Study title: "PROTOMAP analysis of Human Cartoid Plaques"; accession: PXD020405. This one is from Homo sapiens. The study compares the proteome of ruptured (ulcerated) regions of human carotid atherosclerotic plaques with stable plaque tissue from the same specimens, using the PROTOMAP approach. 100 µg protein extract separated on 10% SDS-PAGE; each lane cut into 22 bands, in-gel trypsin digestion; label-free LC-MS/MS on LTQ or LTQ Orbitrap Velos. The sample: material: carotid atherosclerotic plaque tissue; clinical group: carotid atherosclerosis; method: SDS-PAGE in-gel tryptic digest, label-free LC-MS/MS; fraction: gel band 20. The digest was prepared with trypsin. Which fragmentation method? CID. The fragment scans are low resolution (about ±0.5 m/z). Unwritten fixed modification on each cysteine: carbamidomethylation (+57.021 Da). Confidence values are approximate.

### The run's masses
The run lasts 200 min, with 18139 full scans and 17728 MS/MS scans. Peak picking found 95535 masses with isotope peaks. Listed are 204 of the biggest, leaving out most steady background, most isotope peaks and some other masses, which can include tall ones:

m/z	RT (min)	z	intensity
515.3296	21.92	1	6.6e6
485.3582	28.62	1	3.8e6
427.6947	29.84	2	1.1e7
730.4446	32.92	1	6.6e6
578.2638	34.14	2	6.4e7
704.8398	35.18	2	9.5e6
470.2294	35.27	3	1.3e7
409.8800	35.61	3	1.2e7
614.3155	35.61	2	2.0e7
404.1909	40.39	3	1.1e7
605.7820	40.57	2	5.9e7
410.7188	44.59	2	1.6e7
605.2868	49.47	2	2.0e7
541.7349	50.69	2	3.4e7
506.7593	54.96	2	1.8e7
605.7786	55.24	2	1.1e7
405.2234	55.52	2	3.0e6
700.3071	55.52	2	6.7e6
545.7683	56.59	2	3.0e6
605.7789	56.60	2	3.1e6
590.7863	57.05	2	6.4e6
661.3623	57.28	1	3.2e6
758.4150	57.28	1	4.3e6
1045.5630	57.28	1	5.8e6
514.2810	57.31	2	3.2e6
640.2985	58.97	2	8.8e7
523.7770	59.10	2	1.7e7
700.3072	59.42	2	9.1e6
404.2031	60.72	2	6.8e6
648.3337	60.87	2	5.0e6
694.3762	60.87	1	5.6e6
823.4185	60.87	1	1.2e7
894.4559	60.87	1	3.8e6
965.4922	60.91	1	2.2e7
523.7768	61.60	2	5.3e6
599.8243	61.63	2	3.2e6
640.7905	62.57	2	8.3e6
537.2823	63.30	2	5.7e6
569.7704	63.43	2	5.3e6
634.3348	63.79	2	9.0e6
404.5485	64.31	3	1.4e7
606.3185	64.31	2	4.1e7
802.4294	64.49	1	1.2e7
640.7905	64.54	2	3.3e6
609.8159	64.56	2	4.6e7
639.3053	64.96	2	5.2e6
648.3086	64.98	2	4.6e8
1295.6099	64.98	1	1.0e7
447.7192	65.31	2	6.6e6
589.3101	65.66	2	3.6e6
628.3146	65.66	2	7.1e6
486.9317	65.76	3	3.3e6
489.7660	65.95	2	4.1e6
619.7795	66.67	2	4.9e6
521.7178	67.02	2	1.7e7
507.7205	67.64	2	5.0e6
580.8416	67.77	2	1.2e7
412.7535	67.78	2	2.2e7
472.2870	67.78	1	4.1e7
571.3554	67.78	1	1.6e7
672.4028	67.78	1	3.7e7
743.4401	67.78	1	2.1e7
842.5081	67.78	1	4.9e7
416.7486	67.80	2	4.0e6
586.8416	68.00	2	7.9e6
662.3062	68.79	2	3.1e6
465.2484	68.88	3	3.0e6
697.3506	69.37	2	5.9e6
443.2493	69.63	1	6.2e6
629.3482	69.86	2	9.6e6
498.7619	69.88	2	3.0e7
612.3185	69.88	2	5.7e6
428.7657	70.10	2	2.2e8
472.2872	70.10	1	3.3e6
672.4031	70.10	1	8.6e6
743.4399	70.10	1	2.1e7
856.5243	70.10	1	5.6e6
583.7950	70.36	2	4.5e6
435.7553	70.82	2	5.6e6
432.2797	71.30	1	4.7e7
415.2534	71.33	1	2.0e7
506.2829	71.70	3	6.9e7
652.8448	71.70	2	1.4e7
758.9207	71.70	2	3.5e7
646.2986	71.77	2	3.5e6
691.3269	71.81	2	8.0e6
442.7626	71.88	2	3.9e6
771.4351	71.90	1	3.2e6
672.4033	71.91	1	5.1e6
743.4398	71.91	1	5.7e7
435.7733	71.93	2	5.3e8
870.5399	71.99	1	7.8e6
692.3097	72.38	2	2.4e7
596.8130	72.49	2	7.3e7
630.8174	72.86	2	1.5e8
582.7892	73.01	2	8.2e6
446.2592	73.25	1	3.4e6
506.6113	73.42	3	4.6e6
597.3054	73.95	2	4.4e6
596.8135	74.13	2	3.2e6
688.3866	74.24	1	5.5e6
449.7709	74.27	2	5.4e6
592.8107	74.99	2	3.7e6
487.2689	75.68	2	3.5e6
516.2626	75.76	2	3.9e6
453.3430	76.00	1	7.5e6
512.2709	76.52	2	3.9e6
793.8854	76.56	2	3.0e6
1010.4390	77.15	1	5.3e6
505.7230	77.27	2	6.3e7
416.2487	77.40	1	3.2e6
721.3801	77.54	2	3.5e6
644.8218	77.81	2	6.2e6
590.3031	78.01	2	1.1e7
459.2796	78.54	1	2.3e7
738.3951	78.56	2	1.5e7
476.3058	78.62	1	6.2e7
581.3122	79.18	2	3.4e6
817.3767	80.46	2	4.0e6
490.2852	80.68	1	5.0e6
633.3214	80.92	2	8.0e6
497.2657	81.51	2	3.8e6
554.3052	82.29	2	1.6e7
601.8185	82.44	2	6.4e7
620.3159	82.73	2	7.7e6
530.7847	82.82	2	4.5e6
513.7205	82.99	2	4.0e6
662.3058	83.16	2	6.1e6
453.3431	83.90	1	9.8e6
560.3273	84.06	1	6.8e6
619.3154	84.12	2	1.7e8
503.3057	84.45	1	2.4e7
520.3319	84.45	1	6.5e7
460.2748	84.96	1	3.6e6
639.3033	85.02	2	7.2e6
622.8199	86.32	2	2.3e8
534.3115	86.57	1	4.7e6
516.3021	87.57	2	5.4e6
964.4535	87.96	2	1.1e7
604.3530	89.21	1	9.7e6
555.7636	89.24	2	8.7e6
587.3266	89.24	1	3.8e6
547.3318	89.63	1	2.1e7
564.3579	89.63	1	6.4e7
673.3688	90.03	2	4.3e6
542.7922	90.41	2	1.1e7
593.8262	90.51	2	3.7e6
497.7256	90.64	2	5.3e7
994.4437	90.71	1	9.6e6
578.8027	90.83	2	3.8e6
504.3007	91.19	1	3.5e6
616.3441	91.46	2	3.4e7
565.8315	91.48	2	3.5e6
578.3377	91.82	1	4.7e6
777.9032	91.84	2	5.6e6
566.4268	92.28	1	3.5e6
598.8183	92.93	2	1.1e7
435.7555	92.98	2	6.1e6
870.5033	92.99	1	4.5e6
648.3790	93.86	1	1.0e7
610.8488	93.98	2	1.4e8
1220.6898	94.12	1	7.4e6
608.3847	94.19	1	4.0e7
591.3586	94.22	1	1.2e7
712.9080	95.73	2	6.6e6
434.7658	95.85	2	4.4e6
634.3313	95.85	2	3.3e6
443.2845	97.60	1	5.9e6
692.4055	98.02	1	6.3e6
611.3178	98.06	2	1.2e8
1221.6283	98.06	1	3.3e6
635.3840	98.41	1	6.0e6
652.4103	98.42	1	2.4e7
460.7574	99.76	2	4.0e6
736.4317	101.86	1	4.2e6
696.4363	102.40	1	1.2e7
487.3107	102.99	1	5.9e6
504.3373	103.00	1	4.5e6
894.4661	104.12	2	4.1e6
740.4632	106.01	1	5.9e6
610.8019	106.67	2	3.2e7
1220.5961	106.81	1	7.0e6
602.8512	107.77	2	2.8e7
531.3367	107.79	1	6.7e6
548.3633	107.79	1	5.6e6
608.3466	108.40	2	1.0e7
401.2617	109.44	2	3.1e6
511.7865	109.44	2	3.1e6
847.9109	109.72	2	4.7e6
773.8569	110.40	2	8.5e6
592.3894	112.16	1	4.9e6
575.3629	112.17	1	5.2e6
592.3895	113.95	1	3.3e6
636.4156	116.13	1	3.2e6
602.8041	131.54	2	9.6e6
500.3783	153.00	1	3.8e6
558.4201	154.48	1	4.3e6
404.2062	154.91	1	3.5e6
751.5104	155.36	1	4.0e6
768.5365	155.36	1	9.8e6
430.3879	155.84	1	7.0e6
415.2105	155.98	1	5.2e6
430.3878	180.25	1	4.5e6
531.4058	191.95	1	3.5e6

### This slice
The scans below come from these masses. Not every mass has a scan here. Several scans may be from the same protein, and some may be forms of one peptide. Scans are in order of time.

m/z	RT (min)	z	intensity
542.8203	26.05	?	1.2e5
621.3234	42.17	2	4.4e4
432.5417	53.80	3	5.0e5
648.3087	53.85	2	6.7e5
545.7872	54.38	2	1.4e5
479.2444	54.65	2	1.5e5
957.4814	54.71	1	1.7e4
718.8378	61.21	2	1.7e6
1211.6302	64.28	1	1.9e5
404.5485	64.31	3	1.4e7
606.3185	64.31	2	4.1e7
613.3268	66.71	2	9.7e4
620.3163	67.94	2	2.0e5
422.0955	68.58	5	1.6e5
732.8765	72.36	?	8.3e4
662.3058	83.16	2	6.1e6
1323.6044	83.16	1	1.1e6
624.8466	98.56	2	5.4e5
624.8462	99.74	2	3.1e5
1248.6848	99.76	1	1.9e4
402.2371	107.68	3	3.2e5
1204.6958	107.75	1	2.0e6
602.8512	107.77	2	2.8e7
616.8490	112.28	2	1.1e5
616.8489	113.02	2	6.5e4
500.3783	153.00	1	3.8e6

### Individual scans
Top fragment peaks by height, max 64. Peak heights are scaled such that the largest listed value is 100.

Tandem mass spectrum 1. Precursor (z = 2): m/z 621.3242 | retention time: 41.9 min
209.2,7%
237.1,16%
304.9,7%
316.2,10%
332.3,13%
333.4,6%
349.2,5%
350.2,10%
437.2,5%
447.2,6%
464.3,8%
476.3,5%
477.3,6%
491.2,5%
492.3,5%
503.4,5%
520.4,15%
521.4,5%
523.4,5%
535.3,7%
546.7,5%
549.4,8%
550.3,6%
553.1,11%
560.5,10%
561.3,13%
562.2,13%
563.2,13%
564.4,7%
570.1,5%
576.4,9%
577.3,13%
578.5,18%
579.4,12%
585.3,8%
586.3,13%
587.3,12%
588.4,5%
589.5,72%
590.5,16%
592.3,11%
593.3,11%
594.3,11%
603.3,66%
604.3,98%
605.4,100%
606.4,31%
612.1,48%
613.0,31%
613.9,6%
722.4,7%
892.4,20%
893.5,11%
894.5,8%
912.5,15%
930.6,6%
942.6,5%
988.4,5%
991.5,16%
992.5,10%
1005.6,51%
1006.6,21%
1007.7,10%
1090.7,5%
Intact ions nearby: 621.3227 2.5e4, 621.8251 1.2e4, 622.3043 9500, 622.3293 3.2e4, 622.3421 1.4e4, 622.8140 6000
Fragment assignments:
y4: 447.2
y6 +QM(+15.99): 722.4
y8 +GL: 892.4
y9 +I: 1005.6
y10^2 +V: 553.1
b2 +HV: 237.1
b3 +I: 350.2
b5 +GL: 520.4
y5-H2O: 576.4
y5-NH3: 577.3
y9-NH3: 988.4
b3-H2O: 332.3
a2: 209.2
precursor-H2O^2: 612.1
b5 M+1: 521.4
y8 M+1: 893.5
y9 M+1: 1006.6
Top hit: HVIGLQM(+15.99)GSNR(+14.02)
Confidence: high, 85%
Runners-up: n/a
Protein: Transgelin (TAGLN, Q01995)

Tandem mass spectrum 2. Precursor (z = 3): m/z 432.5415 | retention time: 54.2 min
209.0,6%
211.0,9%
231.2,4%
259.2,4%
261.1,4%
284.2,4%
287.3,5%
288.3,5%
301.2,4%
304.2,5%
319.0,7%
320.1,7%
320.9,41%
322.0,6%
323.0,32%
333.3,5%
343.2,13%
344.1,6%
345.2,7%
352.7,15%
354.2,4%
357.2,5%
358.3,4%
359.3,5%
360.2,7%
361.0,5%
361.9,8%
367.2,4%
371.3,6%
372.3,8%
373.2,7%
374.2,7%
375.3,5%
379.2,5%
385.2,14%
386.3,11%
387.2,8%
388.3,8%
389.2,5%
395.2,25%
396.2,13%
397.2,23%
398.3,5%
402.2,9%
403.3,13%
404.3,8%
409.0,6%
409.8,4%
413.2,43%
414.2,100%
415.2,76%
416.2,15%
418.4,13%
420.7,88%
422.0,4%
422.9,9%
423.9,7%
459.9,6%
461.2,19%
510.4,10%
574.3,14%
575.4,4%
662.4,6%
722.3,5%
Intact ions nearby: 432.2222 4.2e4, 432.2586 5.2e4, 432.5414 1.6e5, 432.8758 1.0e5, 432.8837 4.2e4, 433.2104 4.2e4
Fragment assignments:
y3 +EGK: 333.3
y4 +Q: 461.2
y5 +L: 574.3
y7^2 +SQ: 395.2
y9^2 +TE: 510.4
b6: 722.3
b6^2: 361.9
b7^2 +L: 418.4
b6-H2O^2: 352.7
Top hit: EFTESQLQEGK
Confidence: high, 90%
Runners-up: n/a
Protein: Transgelin (TAGLN, Q01995)

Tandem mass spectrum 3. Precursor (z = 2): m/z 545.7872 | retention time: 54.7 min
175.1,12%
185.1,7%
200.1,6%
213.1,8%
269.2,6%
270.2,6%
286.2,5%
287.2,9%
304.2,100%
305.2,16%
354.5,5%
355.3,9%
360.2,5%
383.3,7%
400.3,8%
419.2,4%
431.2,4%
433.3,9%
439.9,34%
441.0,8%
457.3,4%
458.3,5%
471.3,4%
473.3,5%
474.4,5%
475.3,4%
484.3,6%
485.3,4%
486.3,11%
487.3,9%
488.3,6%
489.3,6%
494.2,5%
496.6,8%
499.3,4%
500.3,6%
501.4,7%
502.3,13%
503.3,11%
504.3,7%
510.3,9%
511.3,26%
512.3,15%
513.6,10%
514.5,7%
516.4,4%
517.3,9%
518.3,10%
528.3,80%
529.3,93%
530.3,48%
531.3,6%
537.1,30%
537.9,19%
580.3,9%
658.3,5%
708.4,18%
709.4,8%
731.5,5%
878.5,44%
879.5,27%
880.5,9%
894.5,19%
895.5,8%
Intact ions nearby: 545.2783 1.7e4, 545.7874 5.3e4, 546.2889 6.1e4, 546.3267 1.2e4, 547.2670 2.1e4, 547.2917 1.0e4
Fragment assignments:
y1 +R: 175.1
y4 +GSN: 433.3
y5 +M(+15.99): 580.3
y6 +Q: 708.4
y8 +GL: 878.5
y8^2: 439.9
b2 +VI: 213.1
b3 +G: 270.2
b4 +L: 383.3
b5 +Q: 511.3
b6 +M(+15.99): 658.3
a2: 185.1
a4: 355.3
precursor-H2O^2: 537.1
y6 M+1: 709.4
y8 M+1: 879.5
Top hit: VIGLQM(+15.99)GSNR
Confidence: very high, 99%
Runners-up: n/a
Protein: Transgelin (TAGLN, Q01995)

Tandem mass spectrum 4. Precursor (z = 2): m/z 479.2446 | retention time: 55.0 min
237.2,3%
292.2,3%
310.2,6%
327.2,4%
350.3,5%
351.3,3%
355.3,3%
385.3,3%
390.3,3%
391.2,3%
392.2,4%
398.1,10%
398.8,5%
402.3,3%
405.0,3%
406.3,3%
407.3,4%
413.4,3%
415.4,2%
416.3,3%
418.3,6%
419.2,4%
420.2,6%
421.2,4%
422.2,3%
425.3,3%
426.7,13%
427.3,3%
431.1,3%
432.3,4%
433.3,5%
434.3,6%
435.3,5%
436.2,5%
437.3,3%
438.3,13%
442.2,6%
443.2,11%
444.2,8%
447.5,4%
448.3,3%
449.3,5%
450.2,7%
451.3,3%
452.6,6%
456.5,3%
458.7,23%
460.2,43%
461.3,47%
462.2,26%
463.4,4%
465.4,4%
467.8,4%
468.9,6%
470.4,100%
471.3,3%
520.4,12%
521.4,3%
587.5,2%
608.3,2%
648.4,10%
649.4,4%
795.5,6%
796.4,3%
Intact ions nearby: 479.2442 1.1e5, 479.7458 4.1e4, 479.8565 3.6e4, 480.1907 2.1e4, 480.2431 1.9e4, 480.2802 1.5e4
Relative to scan 1, this peptide measures about 284.16 Da lighter. Recurring here: that scan's b2, b3 and b5. Shifted by that mass: that scan's y6 to 438.3 (y4 here), y8 to 608.3 (y6 here).
Fragment assignments:
y3 +M(+15.99)GS: 310.2
y4 +Q: 438.3
y6 +GL: 608.3
b2 +HV: 237.2
b3 +I: 350.3
b4 +G: 407.3
b5 +L: 520.4
b6 +Q: 648.4
b7 +M(+15.99): 795.5
b8^2 +G: 426.7
y3-H2O: 292.2
precursor-H2O^2: 470.4
b5 M+1: 521.4
b6 M+1: 649.4
b7 M+1: 796.4
Top hit: HVIGLQM(+15.99)GS
Confidence: very high, 99%
Runners-up: n/a
Protein: Transgelin (TAGLN, Q01995)

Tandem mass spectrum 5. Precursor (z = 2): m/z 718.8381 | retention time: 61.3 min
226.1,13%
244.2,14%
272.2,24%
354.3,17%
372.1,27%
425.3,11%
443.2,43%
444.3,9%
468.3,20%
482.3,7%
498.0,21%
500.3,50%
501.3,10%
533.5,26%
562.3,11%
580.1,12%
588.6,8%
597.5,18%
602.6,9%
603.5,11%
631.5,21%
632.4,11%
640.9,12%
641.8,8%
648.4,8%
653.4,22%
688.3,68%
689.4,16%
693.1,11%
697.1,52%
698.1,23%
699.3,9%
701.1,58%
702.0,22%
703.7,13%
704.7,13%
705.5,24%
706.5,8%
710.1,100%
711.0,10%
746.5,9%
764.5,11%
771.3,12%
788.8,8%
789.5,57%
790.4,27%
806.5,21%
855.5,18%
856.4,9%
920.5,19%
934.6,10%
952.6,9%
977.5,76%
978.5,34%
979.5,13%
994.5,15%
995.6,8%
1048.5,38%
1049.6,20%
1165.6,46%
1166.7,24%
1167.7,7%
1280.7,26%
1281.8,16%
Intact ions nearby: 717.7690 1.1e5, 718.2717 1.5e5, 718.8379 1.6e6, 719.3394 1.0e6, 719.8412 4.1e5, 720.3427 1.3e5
Fragment assignments:
y2 +PR: 272.2
y5 +YGR: 648.4
y6 +G: 705.5
y7 +T: 806.5
y9 +GM: 994.5
y9^2: 498.0
y10^2 +A: 533.5
y11^2 +Q: 597.5
y12 +S: 1280.7
y12^2: 640.9
b3 +(+27.99)-GAS: 244.2
b4 +Q: 372.1
b5 +A: 443.2
b6 +G: 500.3
b10: 952.6
b12 +GR: 1165.6
y4-NH3: 468.3
y8-NH3: 920.5
y9-NH3: 977.5
b3-H2O: 226.1
b4-H2O: 354.3
b5-H2O: 425.3
b6-H2O: 482.3
b9-H2O: 771.3
b9 or y7-NH3: 789.5
precursor-H2O^2: 710.1
b5 M+1: 444.3
b6 M+1: 501.3
y6 M+1: 706.5
y9-NH3 M+1: 978.5
y9 M+1: 995.6
b12 M+1: 1166.7
y12 M+1: 1281.8
Top hit: (+27.99)-GASQAGMTGYGRPR
Confidence: high, 90%
Runners-up: n/a
Protein: Transgelin (TAGLN, Q01995)

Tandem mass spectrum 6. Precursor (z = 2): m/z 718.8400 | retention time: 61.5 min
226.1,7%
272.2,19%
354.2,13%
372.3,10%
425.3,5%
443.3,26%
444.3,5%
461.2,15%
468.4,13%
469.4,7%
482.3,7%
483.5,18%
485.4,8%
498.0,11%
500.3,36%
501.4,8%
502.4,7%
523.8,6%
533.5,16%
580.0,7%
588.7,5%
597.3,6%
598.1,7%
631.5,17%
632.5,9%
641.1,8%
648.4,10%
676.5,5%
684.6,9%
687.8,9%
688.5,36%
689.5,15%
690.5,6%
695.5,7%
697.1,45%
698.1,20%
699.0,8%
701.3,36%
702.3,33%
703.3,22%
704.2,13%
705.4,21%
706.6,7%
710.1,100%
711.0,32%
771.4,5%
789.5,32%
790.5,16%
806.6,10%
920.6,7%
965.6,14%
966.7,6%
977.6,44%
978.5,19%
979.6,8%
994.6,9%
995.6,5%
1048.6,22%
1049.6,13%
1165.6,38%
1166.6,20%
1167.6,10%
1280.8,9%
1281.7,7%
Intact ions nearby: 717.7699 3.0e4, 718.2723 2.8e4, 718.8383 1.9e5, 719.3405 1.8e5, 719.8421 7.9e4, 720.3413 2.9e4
The same precursor as scan 5 and at about the same time. Shared peaks include that scan's y6, y7, y9, y9^2, y10^2, y11^2, y12 and y12^2.
Fragment assignments:
y2 +PR: 272.2
y4 +GR: 485.4
y5 +Y: 648.4
y6 +G: 705.4
y7 +T: 806.6
y9 +GM: 994.6
y9^2: 498.0
y10^2 +A: 533.5
y11^2 +Q: 597.3
y12 +S: 1280.8
y12^2: 641.1
y13^2 +A: 676.5
b4: 372.3
b5 +A: 443.3
b6 +G: 500.3
b12: 1165.6
y4-NH3: 468.4
y8-NH3: 920.6
y9-NH3: 977.6
y10-NH3: 1048.6
b3-H2O: 226.1
b4-H2O: 354.2
b5-H2O: 425.3
b6-H2O: 482.3
b9-H2O: 771.4
b7 or y5-NH3: 631.5
b9 or y7-NH3: 789.5
precursor-H2O^2: 710.1
b5 M+1: 444.3
b6 M+1: 501.4
y9-NH3 M+1: 978.5
y9 M+1: 995.6
y10-NH3 M+1: 1049.6
b12 M+1: 1166.6
y12 M+1: 1281.7
Top hit: (+27.99)-GASQAGMTGYGRPR
Confidence: high, 90%
Runners-up: n/a
Protein: Transgelin (TAGLN, Q01995)

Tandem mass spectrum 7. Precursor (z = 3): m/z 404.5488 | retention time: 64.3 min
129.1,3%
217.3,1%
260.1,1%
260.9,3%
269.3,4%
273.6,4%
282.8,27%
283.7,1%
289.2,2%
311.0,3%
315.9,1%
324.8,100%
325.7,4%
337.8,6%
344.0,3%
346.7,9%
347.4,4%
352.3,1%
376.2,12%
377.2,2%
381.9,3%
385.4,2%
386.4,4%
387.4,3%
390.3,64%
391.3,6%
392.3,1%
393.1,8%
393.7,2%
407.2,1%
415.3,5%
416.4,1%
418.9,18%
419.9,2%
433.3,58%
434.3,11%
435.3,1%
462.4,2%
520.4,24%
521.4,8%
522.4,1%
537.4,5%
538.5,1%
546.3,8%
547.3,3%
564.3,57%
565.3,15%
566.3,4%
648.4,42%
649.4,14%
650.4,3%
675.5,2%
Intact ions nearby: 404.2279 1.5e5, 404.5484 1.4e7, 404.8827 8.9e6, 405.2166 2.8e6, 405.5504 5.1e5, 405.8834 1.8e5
Against scan 4, this peptide measures about 254.15 Da heavier. The peaks in common include that scan's b5 and b6. Moved by the same mass: that scan's y3 to 564.3 (y5 here).
Fragment assignments:
y3 +SNR: 376.2
y4 +G: 433.3
y5 +M: 564.3
y5^2: 282.8
y6^2 +Q: 346.7
b5: 520.4
b5^2: 260.9
b6 +Q: 648.4
b6^2: 324.8
b7^2 +M: 390.3
b8^2 +G: 418.9
y4-H2O: 415.3
y5-H2O: 546.3
y3 M+1: 377.2
y4-H2O M+1: 416.4
y4 M+1: 434.3
b5 M+1: 521.4
y5-H2O M+1: 547.3
y5 M+1: 565.3
b6 M+1: 649.4
Top hit: HVIGLQMGSNR
Confidence: very high, 99%
Runners-up: n/a
Protein: Transgelin (TAGLN, Q01995)

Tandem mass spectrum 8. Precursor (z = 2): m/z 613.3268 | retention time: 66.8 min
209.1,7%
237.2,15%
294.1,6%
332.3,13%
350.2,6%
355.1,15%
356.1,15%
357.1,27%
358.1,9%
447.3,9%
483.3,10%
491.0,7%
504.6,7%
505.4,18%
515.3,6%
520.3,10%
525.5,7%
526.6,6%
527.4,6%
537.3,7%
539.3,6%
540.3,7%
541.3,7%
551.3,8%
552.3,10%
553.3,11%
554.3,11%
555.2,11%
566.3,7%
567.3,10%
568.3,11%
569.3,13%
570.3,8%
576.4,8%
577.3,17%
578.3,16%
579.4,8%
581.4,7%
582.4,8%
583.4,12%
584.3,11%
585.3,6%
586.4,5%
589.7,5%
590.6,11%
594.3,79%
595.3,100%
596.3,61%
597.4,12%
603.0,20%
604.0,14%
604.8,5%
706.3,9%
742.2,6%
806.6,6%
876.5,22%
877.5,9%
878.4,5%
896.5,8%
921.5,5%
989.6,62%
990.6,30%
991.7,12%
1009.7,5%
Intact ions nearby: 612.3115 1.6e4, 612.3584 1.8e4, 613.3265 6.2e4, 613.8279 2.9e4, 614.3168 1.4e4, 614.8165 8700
Compared with scan 1, the neutral mass is about 15.99 Da lighter. Shared peaks include that scan's b2, b3, b5 and y4. Shifted by that mass: that scan's y6 to 706.3, y8 to 876.5, y9 to 989.6.
Fragment assignments:
y4: 447.3
y6 +QM: 706.3
y8 +GL: 876.5
y9 +I: 989.6
b2 +HV: 237.2
b3 +I: 350.2
b5 +GL: 520.3
b3-H2O: 332.3
a2: 209.1
y8 M+1: 877.5
y9 M+1: 990.6
Top hit: HVIGLQMGSNR(+14.02)
Confidence: moderate, 80%
Runners-up: n/a
Protein: Transgelin (TAGLN, Q01995), if the peptide is right

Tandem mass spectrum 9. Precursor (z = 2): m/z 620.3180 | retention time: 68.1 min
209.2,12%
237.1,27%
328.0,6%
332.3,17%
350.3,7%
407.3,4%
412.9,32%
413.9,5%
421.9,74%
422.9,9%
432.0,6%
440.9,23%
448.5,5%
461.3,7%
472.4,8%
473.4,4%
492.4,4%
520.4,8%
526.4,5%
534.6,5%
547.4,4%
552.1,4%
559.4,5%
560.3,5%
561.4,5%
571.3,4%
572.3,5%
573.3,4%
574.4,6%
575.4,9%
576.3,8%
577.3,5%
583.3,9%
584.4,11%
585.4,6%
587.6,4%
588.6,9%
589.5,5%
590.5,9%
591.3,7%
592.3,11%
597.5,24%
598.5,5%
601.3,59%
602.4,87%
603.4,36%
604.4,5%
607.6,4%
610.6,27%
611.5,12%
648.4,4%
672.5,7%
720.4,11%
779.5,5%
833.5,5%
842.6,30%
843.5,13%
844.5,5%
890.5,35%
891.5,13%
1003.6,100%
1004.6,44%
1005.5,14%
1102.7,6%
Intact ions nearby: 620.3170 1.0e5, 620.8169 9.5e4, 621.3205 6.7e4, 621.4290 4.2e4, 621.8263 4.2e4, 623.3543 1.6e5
Against scan 7, this peptide measures about 28.00 Da heavier. Shared peaks include scan 7's b5 and b6. Shifted by that mass: scan 7's y4 to 461.3, y5 to 592.3.
Fragment assignments:
y4: 461.3
y5 +M: 592.3
y6 +Q: 720.4
y7 +L: 833.5
y8 +G: 890.5
y9 +I: 1003.6
y10 +V: 1102.7
b2 +HV: 237.1
b3 +I: 350.3
b4 +G: 407.3
b5 +L: 520.4
b6 +Q: 648.4
b7 +M: 779.5
y5-H2O: 574.4
b3-H2O: 332.3
a2: 209.2
a5: 492.4
y8 M+1: 891.5
y9 M+1: 1004.6
Top hit: HVIGLQMGS(+27.99)NR
Confidence: high, 85%
Runners-up: n/a
Protein: Transgelin (TAGLN, Q01995)

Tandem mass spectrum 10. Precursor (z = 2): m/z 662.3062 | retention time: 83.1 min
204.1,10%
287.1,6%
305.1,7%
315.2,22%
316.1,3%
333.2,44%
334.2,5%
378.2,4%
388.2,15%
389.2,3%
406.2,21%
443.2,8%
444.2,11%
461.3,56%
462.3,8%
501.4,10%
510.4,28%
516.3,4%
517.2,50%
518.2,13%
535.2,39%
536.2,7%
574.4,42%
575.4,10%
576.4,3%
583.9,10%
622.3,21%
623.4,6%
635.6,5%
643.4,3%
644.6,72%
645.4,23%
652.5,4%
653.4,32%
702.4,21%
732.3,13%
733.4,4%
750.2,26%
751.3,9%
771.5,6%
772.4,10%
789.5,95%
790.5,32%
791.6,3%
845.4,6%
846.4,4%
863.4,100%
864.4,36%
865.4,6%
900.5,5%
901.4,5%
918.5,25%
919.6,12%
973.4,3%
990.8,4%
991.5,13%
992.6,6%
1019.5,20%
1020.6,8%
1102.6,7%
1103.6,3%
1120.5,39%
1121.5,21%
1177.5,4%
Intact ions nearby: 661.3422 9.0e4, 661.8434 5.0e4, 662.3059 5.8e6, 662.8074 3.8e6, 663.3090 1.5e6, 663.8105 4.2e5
Compared with scan 2, this peptide measures about 28.00 Da heavier. The peaks in common include scan 2's y3, y4, y5 and y9^2. Shifted by that mass: scan 2's b6 to 750.2.
Fragment assignments:
y2 +GK: 204.1
y3 +E: 333.2
y4 +Q: 461.3
y5 +L: 574.4
y6 +Q: 702.4
y7 +S: 789.5
y8 +E: 918.5
y9 +T: 1019.5
y9^2: 510.4
y10^2 +F: 583.9
b2 +(+27.99)-EF: 305.1
b3 +T: 406.2
b4 +E: 535.2
b5 +S: 622.3
b6 +Q: 750.2
b7 +L: 863.4
b8 +Q: 991.5
b9 +E: 1120.5
b10 +G: 1177.5
y3-H2O: 315.2
y4-H2O: 443.2
y4-NH3: 444.2
y7-H2O: 771.5
y7-NH3: 772.4
y8-H2O: 900.5
y8-NH3: 901.4
y9-H2O^2: 501.4
b2-H2O: 287.1
b3-H2O: 388.2
b4-H2O: 517.2
b6-H2O: 732.3
b7-H2O: 845.4
b8-H2O: 973.4
b9-H2O: 1102.6
a3: 378.2
precursor-H2O^2: 653.4
b3-H2O M+1: 389.2
y4 M+1: 462.3
b4-H2O M+1: 518.2
b4 M+1: 536.2
y5 M+1: 575.4
b5 M+1: 623.4
b6 M+1: 751.3
y7 M+1: 790.5
b7 M+1: 864.4
y8 M+1: 919.6
b8 M+1: 992.6
y9 M+1: 1020.6
b9 M+1: 1121.5
Top hit: (+27.99)-EFTESQLQEGK
Confidence: high, 90%
Runners-up: n/a
Protein: Transgelin (TAGLN, Q01995)

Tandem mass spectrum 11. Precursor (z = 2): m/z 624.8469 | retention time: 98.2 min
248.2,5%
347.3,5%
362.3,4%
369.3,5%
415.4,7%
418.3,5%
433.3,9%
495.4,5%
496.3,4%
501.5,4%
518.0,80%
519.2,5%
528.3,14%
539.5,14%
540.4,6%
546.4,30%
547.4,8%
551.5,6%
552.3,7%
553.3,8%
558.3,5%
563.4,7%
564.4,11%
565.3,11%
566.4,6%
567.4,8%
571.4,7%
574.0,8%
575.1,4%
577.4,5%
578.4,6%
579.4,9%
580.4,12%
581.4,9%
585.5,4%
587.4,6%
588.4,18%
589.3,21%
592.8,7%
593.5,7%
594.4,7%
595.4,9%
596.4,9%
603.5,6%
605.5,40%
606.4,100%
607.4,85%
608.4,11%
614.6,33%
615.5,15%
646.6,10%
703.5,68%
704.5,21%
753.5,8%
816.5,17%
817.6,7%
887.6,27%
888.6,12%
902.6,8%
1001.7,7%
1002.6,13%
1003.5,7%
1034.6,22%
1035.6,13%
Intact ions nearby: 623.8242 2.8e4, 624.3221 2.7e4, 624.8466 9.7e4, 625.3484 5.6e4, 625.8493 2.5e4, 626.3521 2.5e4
Fragment assignments:
y2 +TK: 248.2
y3 +V: 347.3
y4 +A: 418.3
y6 +S(+27.99)L: 646.6
y7 +G: 703.5
y8 +L: 816.5
y9 +A: 887.6
y10 +M(+15.99): 1034.6
y10^2: 518.0
b3 +TLM(+15.99): 362.3
b4 +A: 433.3
b5 +L: 546.4
b6 +G: 603.5
b9 +S(+27.99)LA: 902.6
b10 +V: 1001.7
y11-H2O^2: 565.3
b4-H2O: 415.4
b5-H2O: 528.3
b6-H2O: 585.5
b5 M+1: 547.4
y7 M+1: 704.5
y8 M+1: 817.6
y9 M+1: 888.6
y10 M+1: 1035.6
Top hit: TLM(+15.99)ALGS(+27.99)LAVTK
Confidence: high, 85%
Runners-up: n/a
Protein: Transgelin (TAGLN, Q01995)

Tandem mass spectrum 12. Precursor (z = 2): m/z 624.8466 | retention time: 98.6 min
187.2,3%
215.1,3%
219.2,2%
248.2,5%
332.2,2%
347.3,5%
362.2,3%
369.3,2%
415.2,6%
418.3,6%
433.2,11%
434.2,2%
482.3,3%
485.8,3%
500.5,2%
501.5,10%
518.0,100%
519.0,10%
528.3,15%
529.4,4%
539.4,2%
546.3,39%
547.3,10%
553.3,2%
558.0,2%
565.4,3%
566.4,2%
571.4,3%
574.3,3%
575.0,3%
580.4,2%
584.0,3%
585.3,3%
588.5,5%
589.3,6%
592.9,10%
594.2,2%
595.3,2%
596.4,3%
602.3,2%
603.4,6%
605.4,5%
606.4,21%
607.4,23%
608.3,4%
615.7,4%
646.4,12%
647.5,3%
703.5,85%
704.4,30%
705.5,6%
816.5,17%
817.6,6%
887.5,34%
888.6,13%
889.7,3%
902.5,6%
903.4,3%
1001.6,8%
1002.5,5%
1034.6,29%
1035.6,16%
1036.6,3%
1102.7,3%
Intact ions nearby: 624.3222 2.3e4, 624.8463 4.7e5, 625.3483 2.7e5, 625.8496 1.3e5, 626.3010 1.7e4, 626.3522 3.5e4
Same precursor as scan 11 and at about the same time. The peaks in common include scan 11's y3, y4, y6, y7, y8, y9, y10 and y10^2.
Fragment assignments:
y2 +TK: 248.2
y3 +V: 347.3
y4 +A: 418.3
y6 +S(+27.99)L: 646.4
y7 +G: 703.5
y8 +L: 816.5
y9 +A: 887.5
y10 +M(+15.99): 1034.6
y10^2: 518.0
b2 +TL: 215.1
b3 +M(+15.99): 362.2
b4 +A: 433.2
b5 +L: 546.3
b6 +G: 603.4
b9 +S(+27.99)LA: 902.5
b10 +V: 1001.6
b11 +T: 1102.7
b4-H2O: 415.2
b5-H2O: 528.3
b6-H2O: 585.3
a2: 187.2
b4 M+1: 434.2
b5-H2O M+1: 529.4
b5 M+1: 547.3
y6 M+1: 647.5
y7 M+1: 704.4
y8 M+1: 817.6
y9 M+1: 888.6
b9 M+1: 903.4
b10 M+1: 1002.5
y10 M+1: 1035.6
Top hit: TLM(+15.99)ALGS(+27.99)LAVTK
Confidence: high, 90%
Runners-up: n/a
Protein: Transgelin (TAGLN, Q01995)

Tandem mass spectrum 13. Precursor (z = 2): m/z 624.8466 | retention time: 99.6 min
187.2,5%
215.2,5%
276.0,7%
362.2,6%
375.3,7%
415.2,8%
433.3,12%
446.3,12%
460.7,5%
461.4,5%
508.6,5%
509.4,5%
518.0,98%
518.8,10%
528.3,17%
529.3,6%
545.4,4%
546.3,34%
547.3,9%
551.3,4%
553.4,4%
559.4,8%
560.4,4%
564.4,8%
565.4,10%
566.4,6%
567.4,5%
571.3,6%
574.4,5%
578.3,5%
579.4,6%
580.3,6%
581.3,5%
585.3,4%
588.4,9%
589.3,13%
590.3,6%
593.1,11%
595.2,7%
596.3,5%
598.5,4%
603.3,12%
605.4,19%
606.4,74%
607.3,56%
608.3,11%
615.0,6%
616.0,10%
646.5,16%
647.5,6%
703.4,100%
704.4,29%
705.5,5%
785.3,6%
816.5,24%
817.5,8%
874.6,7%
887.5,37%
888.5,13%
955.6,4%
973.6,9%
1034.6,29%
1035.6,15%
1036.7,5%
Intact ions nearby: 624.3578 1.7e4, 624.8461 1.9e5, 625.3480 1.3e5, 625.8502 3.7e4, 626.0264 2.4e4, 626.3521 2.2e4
Same precursor as scan 12. A modification may sit on another residue here, which would move the fragments between the two sites. Shared peaks include scan 12's b5, b6, y6, y7, y8, y9, y10 and y10^2.
Fragment assignments:
y3 +VT(+27.99)K: 375.3
y4 +A: 446.3
y5 +L: 559.4
y6 +S: 646.5
y7 +G: 703.4
y8 +L: 816.5
y9 +A: 887.5
y10 +M(+15.99): 1034.6
y10^2: 518.0
y11^2 +L: 574.4
b2 +TL: 215.2
b3 +M(+15.99): 362.2
b4 +A: 433.3
b5 +L: 546.3
b6 +G: 603.3
b9 +SLA: 874.6
b10 +V: 973.6
y11-H2O^2: 565.4
b4-H2O: 415.2
b5-H2O: 528.3
b6-H2O: 585.3
b10-H2O: 955.6
a2: 187.2
precursor-H2O^2: 616.0
b5 M+1: 547.3
y6 M+1: 647.5
y7 M+1: 704.4
y8 M+1: 817.5
y9 M+1: 888.5
y10 M+1: 1035.6
Top hit: TLM(+15.99)ALGSLAVT(+27.99)K
Confidence: high, 90%
Runners-up: n/a
Protein: Transgelin (TAGLN, Q01995)

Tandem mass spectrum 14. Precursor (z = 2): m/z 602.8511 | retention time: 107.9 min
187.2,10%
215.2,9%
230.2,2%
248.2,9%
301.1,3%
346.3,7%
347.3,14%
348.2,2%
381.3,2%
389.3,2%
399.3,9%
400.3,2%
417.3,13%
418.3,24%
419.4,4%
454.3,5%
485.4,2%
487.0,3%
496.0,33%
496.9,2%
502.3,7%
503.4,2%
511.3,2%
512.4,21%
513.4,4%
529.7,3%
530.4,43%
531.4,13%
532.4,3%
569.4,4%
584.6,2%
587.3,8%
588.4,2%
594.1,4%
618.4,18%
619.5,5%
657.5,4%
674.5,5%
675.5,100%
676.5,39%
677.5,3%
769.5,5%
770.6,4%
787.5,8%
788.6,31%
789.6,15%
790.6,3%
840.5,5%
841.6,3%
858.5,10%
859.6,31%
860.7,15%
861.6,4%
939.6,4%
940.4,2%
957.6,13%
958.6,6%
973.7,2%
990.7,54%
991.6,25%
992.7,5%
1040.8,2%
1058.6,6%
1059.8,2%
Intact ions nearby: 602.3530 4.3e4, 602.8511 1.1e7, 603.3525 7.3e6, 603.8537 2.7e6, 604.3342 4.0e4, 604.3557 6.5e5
Compared with scan 12, the neutral mass is about 43.99 Da lighter. Recurring here: scan 12's b2, y2, y3 and y4. Shifted by that mass, divided by the ion's charge: that scan's b9 to 858.5, b10 to 957.6, b11 to 1058.6, y10 to 990.7, y10^2 to 496.0.
Fragment assignments:
y2 +TK: 248.2
y3 +V: 347.3
y4 +A: 418.3
y5 +L: 531.4
y6 +S: 618.4
y7 +G: 675.5
y8 +L: 788.6
y9 +A: 859.6
y10 +M: 990.7
y10^2: 496.0
b2 +TL: 215.2
b3 +M: 346.3
b4 +A: 417.3
b5 +L: 530.4
b6 +G: 587.3
b7 +S: 674.5
b8 +L: 787.5
b9 +A: 858.5
b10 +V: 957.6
b11 +T: 1058.6
y2-H2O: 230.2
y7-H2O: 657.5
y10-NH3: 973.7
b4-H2O: 399.3
b5-H2O: 512.4
b6-H2O: 569.4
b8-H2O: 769.5
b9-H2O: 840.5
b10-H2O: 939.6
a2: 187.2
a4: 389.3
a5: 502.3
y4 M+1: 419.4
y5 M+1: 532.4
b6 M+1: 588.4
y6 M+1: 619.5
y7 M+1: 676.5
y8 M+1: 789.6
y9 M+1: 860.7
b10 M+1: 958.6
y10 M+1: 991.6
b11 M+1: 1059.8
Top hit: TLMALGSLAVTK
Confidence: very high, 99%
Runners-up: n/a
Protein: Transgelin (TAGLN, Q01995)

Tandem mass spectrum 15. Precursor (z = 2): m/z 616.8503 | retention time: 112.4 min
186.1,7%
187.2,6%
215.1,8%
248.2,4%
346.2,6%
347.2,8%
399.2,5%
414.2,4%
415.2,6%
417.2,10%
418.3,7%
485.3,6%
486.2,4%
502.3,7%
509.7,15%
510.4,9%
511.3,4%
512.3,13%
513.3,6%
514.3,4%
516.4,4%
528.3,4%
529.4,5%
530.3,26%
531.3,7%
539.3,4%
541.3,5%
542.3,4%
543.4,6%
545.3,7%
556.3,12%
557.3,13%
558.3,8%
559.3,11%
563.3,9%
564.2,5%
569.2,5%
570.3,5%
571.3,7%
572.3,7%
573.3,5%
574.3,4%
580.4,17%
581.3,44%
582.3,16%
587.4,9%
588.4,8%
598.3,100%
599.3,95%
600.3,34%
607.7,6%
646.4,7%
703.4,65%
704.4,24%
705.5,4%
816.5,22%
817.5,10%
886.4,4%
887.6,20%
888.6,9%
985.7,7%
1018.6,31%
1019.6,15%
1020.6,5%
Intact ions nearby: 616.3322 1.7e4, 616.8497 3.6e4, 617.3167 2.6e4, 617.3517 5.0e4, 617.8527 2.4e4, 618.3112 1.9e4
Against scan 12, this peptide measures about 15.99 Da lighter. Shared peaks include scan 12's b2, y2, y3, y4, y6, y7, y8 and y9. Moved by the same mass: scan 12's b3 to 346.2, b4 to 417.2, b5 to 530.3, b6 to 587.4, b9 to 886.4.
Fragment assignments:
y2 +TK: 248.2
y3 +V: 347.2
y4 +A: 418.3
y6 +S(+27.99)L: 646.4
y7 +G: 703.4
y8 +L: 816.5
y9 +A: 887.6
y10 +M: 1018.6
y10^2: 509.7
b2 +TL: 215.1
b3 +M: 346.2
b4 +A: 417.2
b5 +L: 530.3
b6 +G: 587.4
b9 +S(+27.99)LA: 886.4
b10 +V: 985.7
y11-H2O^2: 557.3
b4-H2O: 399.2
b5-H2O: 512.3
b6-H2O: 569.2
a5: 502.3
a6: 559.3
y7 M+1: 704.4
y8 M+1: 817.5
y9 M+1: 888.6
y10 M+1: 1019.6
Top hit: TLMALGS(+27.99)LAVTK
Confidence: moderate, 80%
Runners-up: n/a
Protein: Transgelin (TAGLN, Q01995), if the peptide is right

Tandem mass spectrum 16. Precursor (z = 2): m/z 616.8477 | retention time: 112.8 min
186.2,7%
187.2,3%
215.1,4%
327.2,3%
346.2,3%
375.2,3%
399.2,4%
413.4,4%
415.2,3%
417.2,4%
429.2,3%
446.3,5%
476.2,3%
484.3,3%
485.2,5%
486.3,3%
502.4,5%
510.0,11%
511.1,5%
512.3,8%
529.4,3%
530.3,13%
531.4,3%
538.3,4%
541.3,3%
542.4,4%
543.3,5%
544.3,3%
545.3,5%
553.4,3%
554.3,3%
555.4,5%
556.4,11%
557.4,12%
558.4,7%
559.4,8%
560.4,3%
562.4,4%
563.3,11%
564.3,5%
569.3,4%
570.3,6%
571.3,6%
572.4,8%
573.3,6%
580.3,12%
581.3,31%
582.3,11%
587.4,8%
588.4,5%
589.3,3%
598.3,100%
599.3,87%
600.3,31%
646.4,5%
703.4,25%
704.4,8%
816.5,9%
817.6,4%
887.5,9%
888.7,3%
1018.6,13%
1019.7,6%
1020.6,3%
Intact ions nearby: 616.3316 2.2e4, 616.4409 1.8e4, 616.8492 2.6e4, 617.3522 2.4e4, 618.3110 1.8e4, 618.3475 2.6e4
Compared with scan 12, the neutral mass is about 16.00 Da lighter. Shared peaks include that scan's b2, y7, y8 and y9. Shifted by that mass: scan 12's b3 to 346.2, b4 to 417.2, b5 to 530.3, b6 to 587.4, y10 to 1018.6.
Fragment assignments:
y3 +VT(+27.99)K: 375.2
y4 +A: 446.3
y5 +L: 559.4
y7 +GS: 703.4
y8 +L: 816.5
y9 +A: 887.5
y10 +M: 1018.6
y10^2: 510.0
b2 +TL: 215.1
b3 +M: 346.2
b4 +A: 417.2
b5 +L: 530.3
b6 +G: 587.4
y5-H2O: 541.3
y5-NH3: 542.4
y11-H2O^2: 557.4
b4-H2O: 399.2
b5-H2O: 512.3
b6-H2O: 569.3
a5: 502.4
b5 M+1: 531.4
y5 M+1: 560.4
y7 M+1: 704.4
y8 M+1: 817.6
y9 M+1: 888.7
y10 M+1: 1019.7
Top hit: TLMALGSLAVT(+27.99)K
Confidence: high, 85%
Runners-up: n/a
Protein: Transgelin (TAGLN, Q01995)

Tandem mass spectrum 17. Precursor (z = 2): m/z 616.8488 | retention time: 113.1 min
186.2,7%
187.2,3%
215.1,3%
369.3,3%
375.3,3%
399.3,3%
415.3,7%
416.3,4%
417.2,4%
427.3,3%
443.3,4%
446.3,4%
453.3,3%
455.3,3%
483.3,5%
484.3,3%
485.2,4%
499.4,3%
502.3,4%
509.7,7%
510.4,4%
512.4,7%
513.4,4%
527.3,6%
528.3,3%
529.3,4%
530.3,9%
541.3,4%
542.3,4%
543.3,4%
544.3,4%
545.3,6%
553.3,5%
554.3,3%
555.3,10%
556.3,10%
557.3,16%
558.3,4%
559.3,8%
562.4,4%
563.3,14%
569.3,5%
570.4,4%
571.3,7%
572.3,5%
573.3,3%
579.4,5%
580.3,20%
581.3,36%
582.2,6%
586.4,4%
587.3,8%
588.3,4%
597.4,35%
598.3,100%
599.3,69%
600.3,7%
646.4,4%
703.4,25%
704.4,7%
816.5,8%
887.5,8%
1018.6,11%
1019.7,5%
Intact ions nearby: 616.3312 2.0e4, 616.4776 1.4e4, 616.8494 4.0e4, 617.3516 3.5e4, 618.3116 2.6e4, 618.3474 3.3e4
Same precursor as scan 16 and at about the same time. Recurring here: scan 16's b6, y3, y4, y5, y7, y8, y9 and y10.
Fragment assignments:
y3 +VT(+27.99)K: 375.3
y4 +A: 446.3
y5 +L: 559.3
y7 +GS: 703.4
y8 +L: 816.5
y9 +A: 887.5
y10 +M: 1018.6
b2 +TL: 215.1
b4 +MA: 417.2
b5 +L: 530.3
b6 +G: 587.3
y11-H2O^2: 557.3
b4-H2O: 399.3
b5-H2O: 512.4
b6-H2O: 569.3
a5: 502.3
b6 M+1: 588.3
y7 M+1: 704.4
y10 M+1: 1019.7
Top hit: TLMALGSLAVT(+27.99)K
Confidence: high, 85%
Runners-up: n/a
Protein: Transgelin (TAGLN, Q01995)

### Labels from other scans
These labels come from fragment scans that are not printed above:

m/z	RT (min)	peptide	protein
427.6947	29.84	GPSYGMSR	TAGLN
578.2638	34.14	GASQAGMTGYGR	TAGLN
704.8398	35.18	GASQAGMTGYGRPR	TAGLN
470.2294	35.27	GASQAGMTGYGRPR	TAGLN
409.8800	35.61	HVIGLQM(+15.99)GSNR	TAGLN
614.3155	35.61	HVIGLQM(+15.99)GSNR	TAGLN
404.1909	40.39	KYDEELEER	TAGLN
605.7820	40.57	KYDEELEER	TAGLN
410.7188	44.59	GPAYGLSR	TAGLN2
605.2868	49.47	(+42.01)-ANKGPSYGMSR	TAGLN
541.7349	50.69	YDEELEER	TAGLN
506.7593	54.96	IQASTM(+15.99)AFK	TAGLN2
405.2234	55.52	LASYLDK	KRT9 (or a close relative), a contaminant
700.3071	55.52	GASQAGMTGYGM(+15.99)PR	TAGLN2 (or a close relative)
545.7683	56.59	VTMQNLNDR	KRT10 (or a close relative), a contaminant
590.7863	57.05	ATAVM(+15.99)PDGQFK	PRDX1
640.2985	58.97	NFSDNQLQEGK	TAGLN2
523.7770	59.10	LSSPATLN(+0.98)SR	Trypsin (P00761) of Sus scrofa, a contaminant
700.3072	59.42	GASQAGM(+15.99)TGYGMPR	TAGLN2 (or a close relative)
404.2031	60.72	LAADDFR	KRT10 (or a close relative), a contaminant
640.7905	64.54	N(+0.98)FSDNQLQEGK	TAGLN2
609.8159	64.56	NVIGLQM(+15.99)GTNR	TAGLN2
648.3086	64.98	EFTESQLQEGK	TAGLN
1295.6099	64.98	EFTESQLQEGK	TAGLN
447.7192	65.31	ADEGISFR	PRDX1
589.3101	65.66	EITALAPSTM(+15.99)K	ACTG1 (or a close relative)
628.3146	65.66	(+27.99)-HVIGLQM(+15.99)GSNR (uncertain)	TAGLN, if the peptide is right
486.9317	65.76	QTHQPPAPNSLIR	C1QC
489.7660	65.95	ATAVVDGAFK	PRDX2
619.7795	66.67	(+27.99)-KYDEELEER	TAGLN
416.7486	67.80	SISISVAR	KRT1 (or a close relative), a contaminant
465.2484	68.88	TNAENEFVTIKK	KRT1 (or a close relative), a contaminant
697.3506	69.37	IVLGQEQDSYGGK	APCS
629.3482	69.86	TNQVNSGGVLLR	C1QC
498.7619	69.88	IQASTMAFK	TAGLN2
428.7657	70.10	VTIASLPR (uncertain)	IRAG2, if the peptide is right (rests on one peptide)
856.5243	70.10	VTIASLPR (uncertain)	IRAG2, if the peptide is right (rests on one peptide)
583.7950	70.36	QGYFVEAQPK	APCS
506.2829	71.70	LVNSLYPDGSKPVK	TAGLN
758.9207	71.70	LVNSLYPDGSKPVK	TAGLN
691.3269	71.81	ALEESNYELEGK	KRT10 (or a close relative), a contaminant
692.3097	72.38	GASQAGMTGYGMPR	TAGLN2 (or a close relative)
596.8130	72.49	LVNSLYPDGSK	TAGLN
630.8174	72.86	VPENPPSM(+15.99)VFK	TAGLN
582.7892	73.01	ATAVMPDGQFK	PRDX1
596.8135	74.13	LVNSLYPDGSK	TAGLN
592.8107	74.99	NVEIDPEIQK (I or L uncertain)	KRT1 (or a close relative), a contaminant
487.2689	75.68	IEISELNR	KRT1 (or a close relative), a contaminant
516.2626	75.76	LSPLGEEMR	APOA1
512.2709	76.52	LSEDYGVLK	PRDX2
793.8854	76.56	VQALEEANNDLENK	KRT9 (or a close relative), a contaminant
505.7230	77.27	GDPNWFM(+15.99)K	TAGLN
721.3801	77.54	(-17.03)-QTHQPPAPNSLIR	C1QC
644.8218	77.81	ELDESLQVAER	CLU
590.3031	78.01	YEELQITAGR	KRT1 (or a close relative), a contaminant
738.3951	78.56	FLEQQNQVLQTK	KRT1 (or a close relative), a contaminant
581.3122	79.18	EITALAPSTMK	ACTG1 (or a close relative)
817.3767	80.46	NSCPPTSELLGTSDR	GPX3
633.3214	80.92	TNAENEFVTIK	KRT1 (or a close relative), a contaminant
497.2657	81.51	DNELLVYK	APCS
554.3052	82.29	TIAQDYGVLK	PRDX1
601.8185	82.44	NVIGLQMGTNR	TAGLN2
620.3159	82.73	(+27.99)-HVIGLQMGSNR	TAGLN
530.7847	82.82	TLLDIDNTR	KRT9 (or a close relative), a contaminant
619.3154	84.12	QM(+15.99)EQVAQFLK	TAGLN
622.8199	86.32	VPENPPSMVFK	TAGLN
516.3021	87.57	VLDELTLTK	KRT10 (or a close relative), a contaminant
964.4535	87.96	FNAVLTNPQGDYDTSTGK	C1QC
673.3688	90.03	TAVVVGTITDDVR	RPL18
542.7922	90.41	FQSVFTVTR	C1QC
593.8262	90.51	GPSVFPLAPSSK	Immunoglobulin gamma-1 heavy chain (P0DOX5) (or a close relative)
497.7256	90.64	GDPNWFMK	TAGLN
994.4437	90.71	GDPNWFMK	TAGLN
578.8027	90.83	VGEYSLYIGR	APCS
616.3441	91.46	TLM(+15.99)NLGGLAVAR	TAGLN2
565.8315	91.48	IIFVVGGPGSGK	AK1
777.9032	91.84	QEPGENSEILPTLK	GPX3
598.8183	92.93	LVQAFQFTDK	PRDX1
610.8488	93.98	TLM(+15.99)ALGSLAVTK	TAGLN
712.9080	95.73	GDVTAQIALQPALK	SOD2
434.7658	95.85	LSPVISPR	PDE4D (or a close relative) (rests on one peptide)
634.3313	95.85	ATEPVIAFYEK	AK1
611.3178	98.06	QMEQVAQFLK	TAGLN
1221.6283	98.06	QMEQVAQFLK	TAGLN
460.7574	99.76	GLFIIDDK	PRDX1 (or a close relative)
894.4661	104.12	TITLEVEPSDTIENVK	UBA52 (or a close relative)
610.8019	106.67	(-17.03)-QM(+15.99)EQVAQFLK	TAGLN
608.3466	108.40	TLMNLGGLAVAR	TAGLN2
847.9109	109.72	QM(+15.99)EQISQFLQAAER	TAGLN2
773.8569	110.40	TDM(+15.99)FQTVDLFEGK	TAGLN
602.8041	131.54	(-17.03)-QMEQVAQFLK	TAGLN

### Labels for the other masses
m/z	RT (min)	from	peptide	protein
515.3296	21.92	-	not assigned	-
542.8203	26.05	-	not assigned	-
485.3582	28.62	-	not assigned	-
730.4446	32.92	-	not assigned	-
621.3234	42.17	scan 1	HVIGLQM(+15.99)GSNR(+14.02)	TAGLN
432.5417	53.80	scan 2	EFTESQLQEGK	TAGLN
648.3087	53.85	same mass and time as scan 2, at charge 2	EFTESQLQEGK	TAGLN
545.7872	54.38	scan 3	VIGLQM(+15.99)GSNR	TAGLN
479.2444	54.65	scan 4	HVIGLQM(+15.99)GS	TAGLN
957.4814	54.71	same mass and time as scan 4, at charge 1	HVIGLQM(+15.99)GS	TAGLN
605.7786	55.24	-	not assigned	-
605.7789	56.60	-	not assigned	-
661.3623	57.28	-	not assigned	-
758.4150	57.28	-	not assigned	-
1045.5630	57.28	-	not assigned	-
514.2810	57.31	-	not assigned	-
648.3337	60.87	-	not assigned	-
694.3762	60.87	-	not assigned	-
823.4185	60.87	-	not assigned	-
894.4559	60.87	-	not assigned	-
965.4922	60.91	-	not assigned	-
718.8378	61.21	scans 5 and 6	(+27.99)-GASQAGMTGYGRPR	TAGLN
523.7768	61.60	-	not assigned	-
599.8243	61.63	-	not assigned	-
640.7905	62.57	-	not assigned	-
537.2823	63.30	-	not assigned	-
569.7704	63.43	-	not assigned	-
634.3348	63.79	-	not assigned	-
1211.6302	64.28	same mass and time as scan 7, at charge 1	HVIGLQMGSNR	TAGLN
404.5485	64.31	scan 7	HVIGLQMGSNR	TAGLN
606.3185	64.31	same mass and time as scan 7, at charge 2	HVIGLQMGSNR	TAGLN
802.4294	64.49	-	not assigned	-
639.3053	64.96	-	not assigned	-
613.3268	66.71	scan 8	HVIGLQMGSNR(+14.02) (uncertain)	TAGLN, if the peptide is right
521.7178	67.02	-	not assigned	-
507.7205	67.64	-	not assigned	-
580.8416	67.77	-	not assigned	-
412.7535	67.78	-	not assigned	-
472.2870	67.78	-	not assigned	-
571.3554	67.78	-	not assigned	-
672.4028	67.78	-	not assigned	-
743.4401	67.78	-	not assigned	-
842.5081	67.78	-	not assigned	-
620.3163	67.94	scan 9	HVIGLQMGS(+27.99)NR	TAGLN
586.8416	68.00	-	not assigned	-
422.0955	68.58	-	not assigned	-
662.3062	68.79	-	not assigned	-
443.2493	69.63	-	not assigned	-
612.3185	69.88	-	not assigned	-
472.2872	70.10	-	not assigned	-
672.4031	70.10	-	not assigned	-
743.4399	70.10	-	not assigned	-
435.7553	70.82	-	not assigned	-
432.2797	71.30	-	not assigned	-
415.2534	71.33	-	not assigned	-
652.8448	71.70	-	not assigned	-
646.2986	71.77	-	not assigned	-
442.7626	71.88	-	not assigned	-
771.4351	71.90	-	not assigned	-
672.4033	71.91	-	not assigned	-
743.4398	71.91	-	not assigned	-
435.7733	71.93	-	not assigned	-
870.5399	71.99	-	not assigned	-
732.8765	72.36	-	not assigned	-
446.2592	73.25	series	probably a PEG-type polymer or detergent, in a series with steps of C2H4O	-
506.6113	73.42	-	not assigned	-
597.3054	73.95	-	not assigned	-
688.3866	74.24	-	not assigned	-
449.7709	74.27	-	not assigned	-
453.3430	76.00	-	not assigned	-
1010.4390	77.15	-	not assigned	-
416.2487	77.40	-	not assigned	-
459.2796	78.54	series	probably a PEG-type polymer or detergent, in a series with steps of C2H4O	-
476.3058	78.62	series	probably a PEG-type polymer or detergent, in a series with steps of C2H4O	-
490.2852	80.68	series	probably a PEG-type polymer or detergent, in a series with steps of C2H4O	-
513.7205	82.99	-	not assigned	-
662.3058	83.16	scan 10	(+27.99)-EFTESQLQEGK	TAGLN
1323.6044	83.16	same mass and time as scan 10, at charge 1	(+27.99)-EFTESQLQEGK	TAGLN
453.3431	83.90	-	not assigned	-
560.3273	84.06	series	probably a PEG-type polymer or detergent, in a series with steps of C2H4O	-
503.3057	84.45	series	probably a PEG-type polymer or detergent, in a series with steps of C2H4O	-
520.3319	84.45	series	probably a PEG-type polymer or detergent, in a series with steps of C2H4O	-
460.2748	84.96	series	probably a PEG-type polymer or detergent, in a series with steps of C2H4O	-
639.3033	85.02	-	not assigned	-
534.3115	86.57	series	probably a PEG-type polymer or detergent, in a series with steps of C2H4O	-
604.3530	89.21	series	probably a PEG-type polymer or detergent, in a series with steps of C2H4O	-
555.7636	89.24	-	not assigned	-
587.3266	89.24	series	probably a PEG-type polymer or detergent, in a series with steps of C2H4O	-
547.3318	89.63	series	probably a PEG-type polymer or detergent, in a series with steps of C2H4O	-
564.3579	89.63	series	probably a PEG-type polymer or detergent, in a series with steps of C2H4O	-
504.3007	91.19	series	probably a PEG-type polymer or detergent, in a series with steps of C2H4O	-
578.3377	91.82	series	probably a PEG-type polymer or detergent, in a series with steps of C2H4O	-
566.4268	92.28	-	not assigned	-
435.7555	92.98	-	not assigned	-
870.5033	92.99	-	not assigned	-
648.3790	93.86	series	probably a PEG-type polymer or detergent, in a series with steps of C2H4O	-
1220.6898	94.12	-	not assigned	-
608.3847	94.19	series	probably a PEG-type polymer or detergent, in a series with steps of C2H4O	-
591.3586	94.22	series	probably a PEG-type polymer or detergent, in a series with steps of C2H4O	-
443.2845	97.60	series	probably a PEG-type polymer or detergent, in a series with steps of C2H4O	-
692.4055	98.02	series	probably a PEG-type polymer or detergent, in a series with steps of C2H4O	-
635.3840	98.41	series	probably a PEG-type polymer or detergent, in a series with steps of C2H4O	-
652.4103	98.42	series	probably a PEG-type polymer or detergent, in a series with steps of C2H4O	-
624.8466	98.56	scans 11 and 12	TLM(+15.99)ALGS(+27.99)LAVTK	TAGLN
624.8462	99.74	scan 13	TLM(+15.99)ALGSLAVT(+27.99)K	TAGLN
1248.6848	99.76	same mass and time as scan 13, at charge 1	TLM(+15.99)ALGSLAVT(+27.99)K	TAGLN
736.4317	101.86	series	probably a PEG-type polymer or detergent, in a series with steps of C2H4O	-
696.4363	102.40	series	probably a PEG-type polymer or detergent, in a series with steps of C2H4O	-
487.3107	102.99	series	probably a PEG-type polymer or detergent, in a series with steps of C2H4O	-
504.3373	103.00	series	probably a PEG-type polymer or detergent, in a series with steps of C2H4O	-
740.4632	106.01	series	probably a PEG-type polymer or detergent, in a series with steps of C2H4O	-
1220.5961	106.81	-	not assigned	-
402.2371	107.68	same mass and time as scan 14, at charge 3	TLMALGSLAVTK	TAGLN
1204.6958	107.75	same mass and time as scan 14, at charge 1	TLMALGSLAVTK	TAGLN
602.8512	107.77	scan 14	TLMALGSLAVTK	TAGLN
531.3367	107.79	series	probably a PEG-type polymer or detergent, in a series with steps of C2H4O	-
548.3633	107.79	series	probably a PEG-type polymer or detergent, in a series with steps of C2H4O	-
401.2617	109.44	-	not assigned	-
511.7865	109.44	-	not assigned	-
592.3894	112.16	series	probably a PEG-type polymer or detergent, in a series with steps of C2H4O	-
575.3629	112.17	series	probably a PEG-type polymer or detergent, in a series with steps of C2H4O	-
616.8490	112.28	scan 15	TLMALGS(+27.99)LAVTK (uncertain)	TAGLN, if the peptide is right
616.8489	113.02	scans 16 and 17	TLMALGSLAVT(+27.99)K	TAGLN
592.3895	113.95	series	probably a PEG-type polymer or detergent, in a series with steps of C2H4O	-
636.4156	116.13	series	probably a PEG-type polymer or detergent, in a series with steps of C2H4O	-
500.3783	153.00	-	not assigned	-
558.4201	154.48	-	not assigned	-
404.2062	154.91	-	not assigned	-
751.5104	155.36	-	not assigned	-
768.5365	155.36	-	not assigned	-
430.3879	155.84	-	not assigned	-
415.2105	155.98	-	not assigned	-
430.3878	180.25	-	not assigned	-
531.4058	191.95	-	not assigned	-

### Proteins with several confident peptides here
- Scans 1, 2, 3, 4, 5, 6, 7, 9, 10, 11, 12, 13, 14, 16 and 17: 6 peptides of Transgelin (TAGLN, Q01995). These scans cover residues 129-140 and 162-197 of its 201 residues. Scans 8 and 15 may belong here too.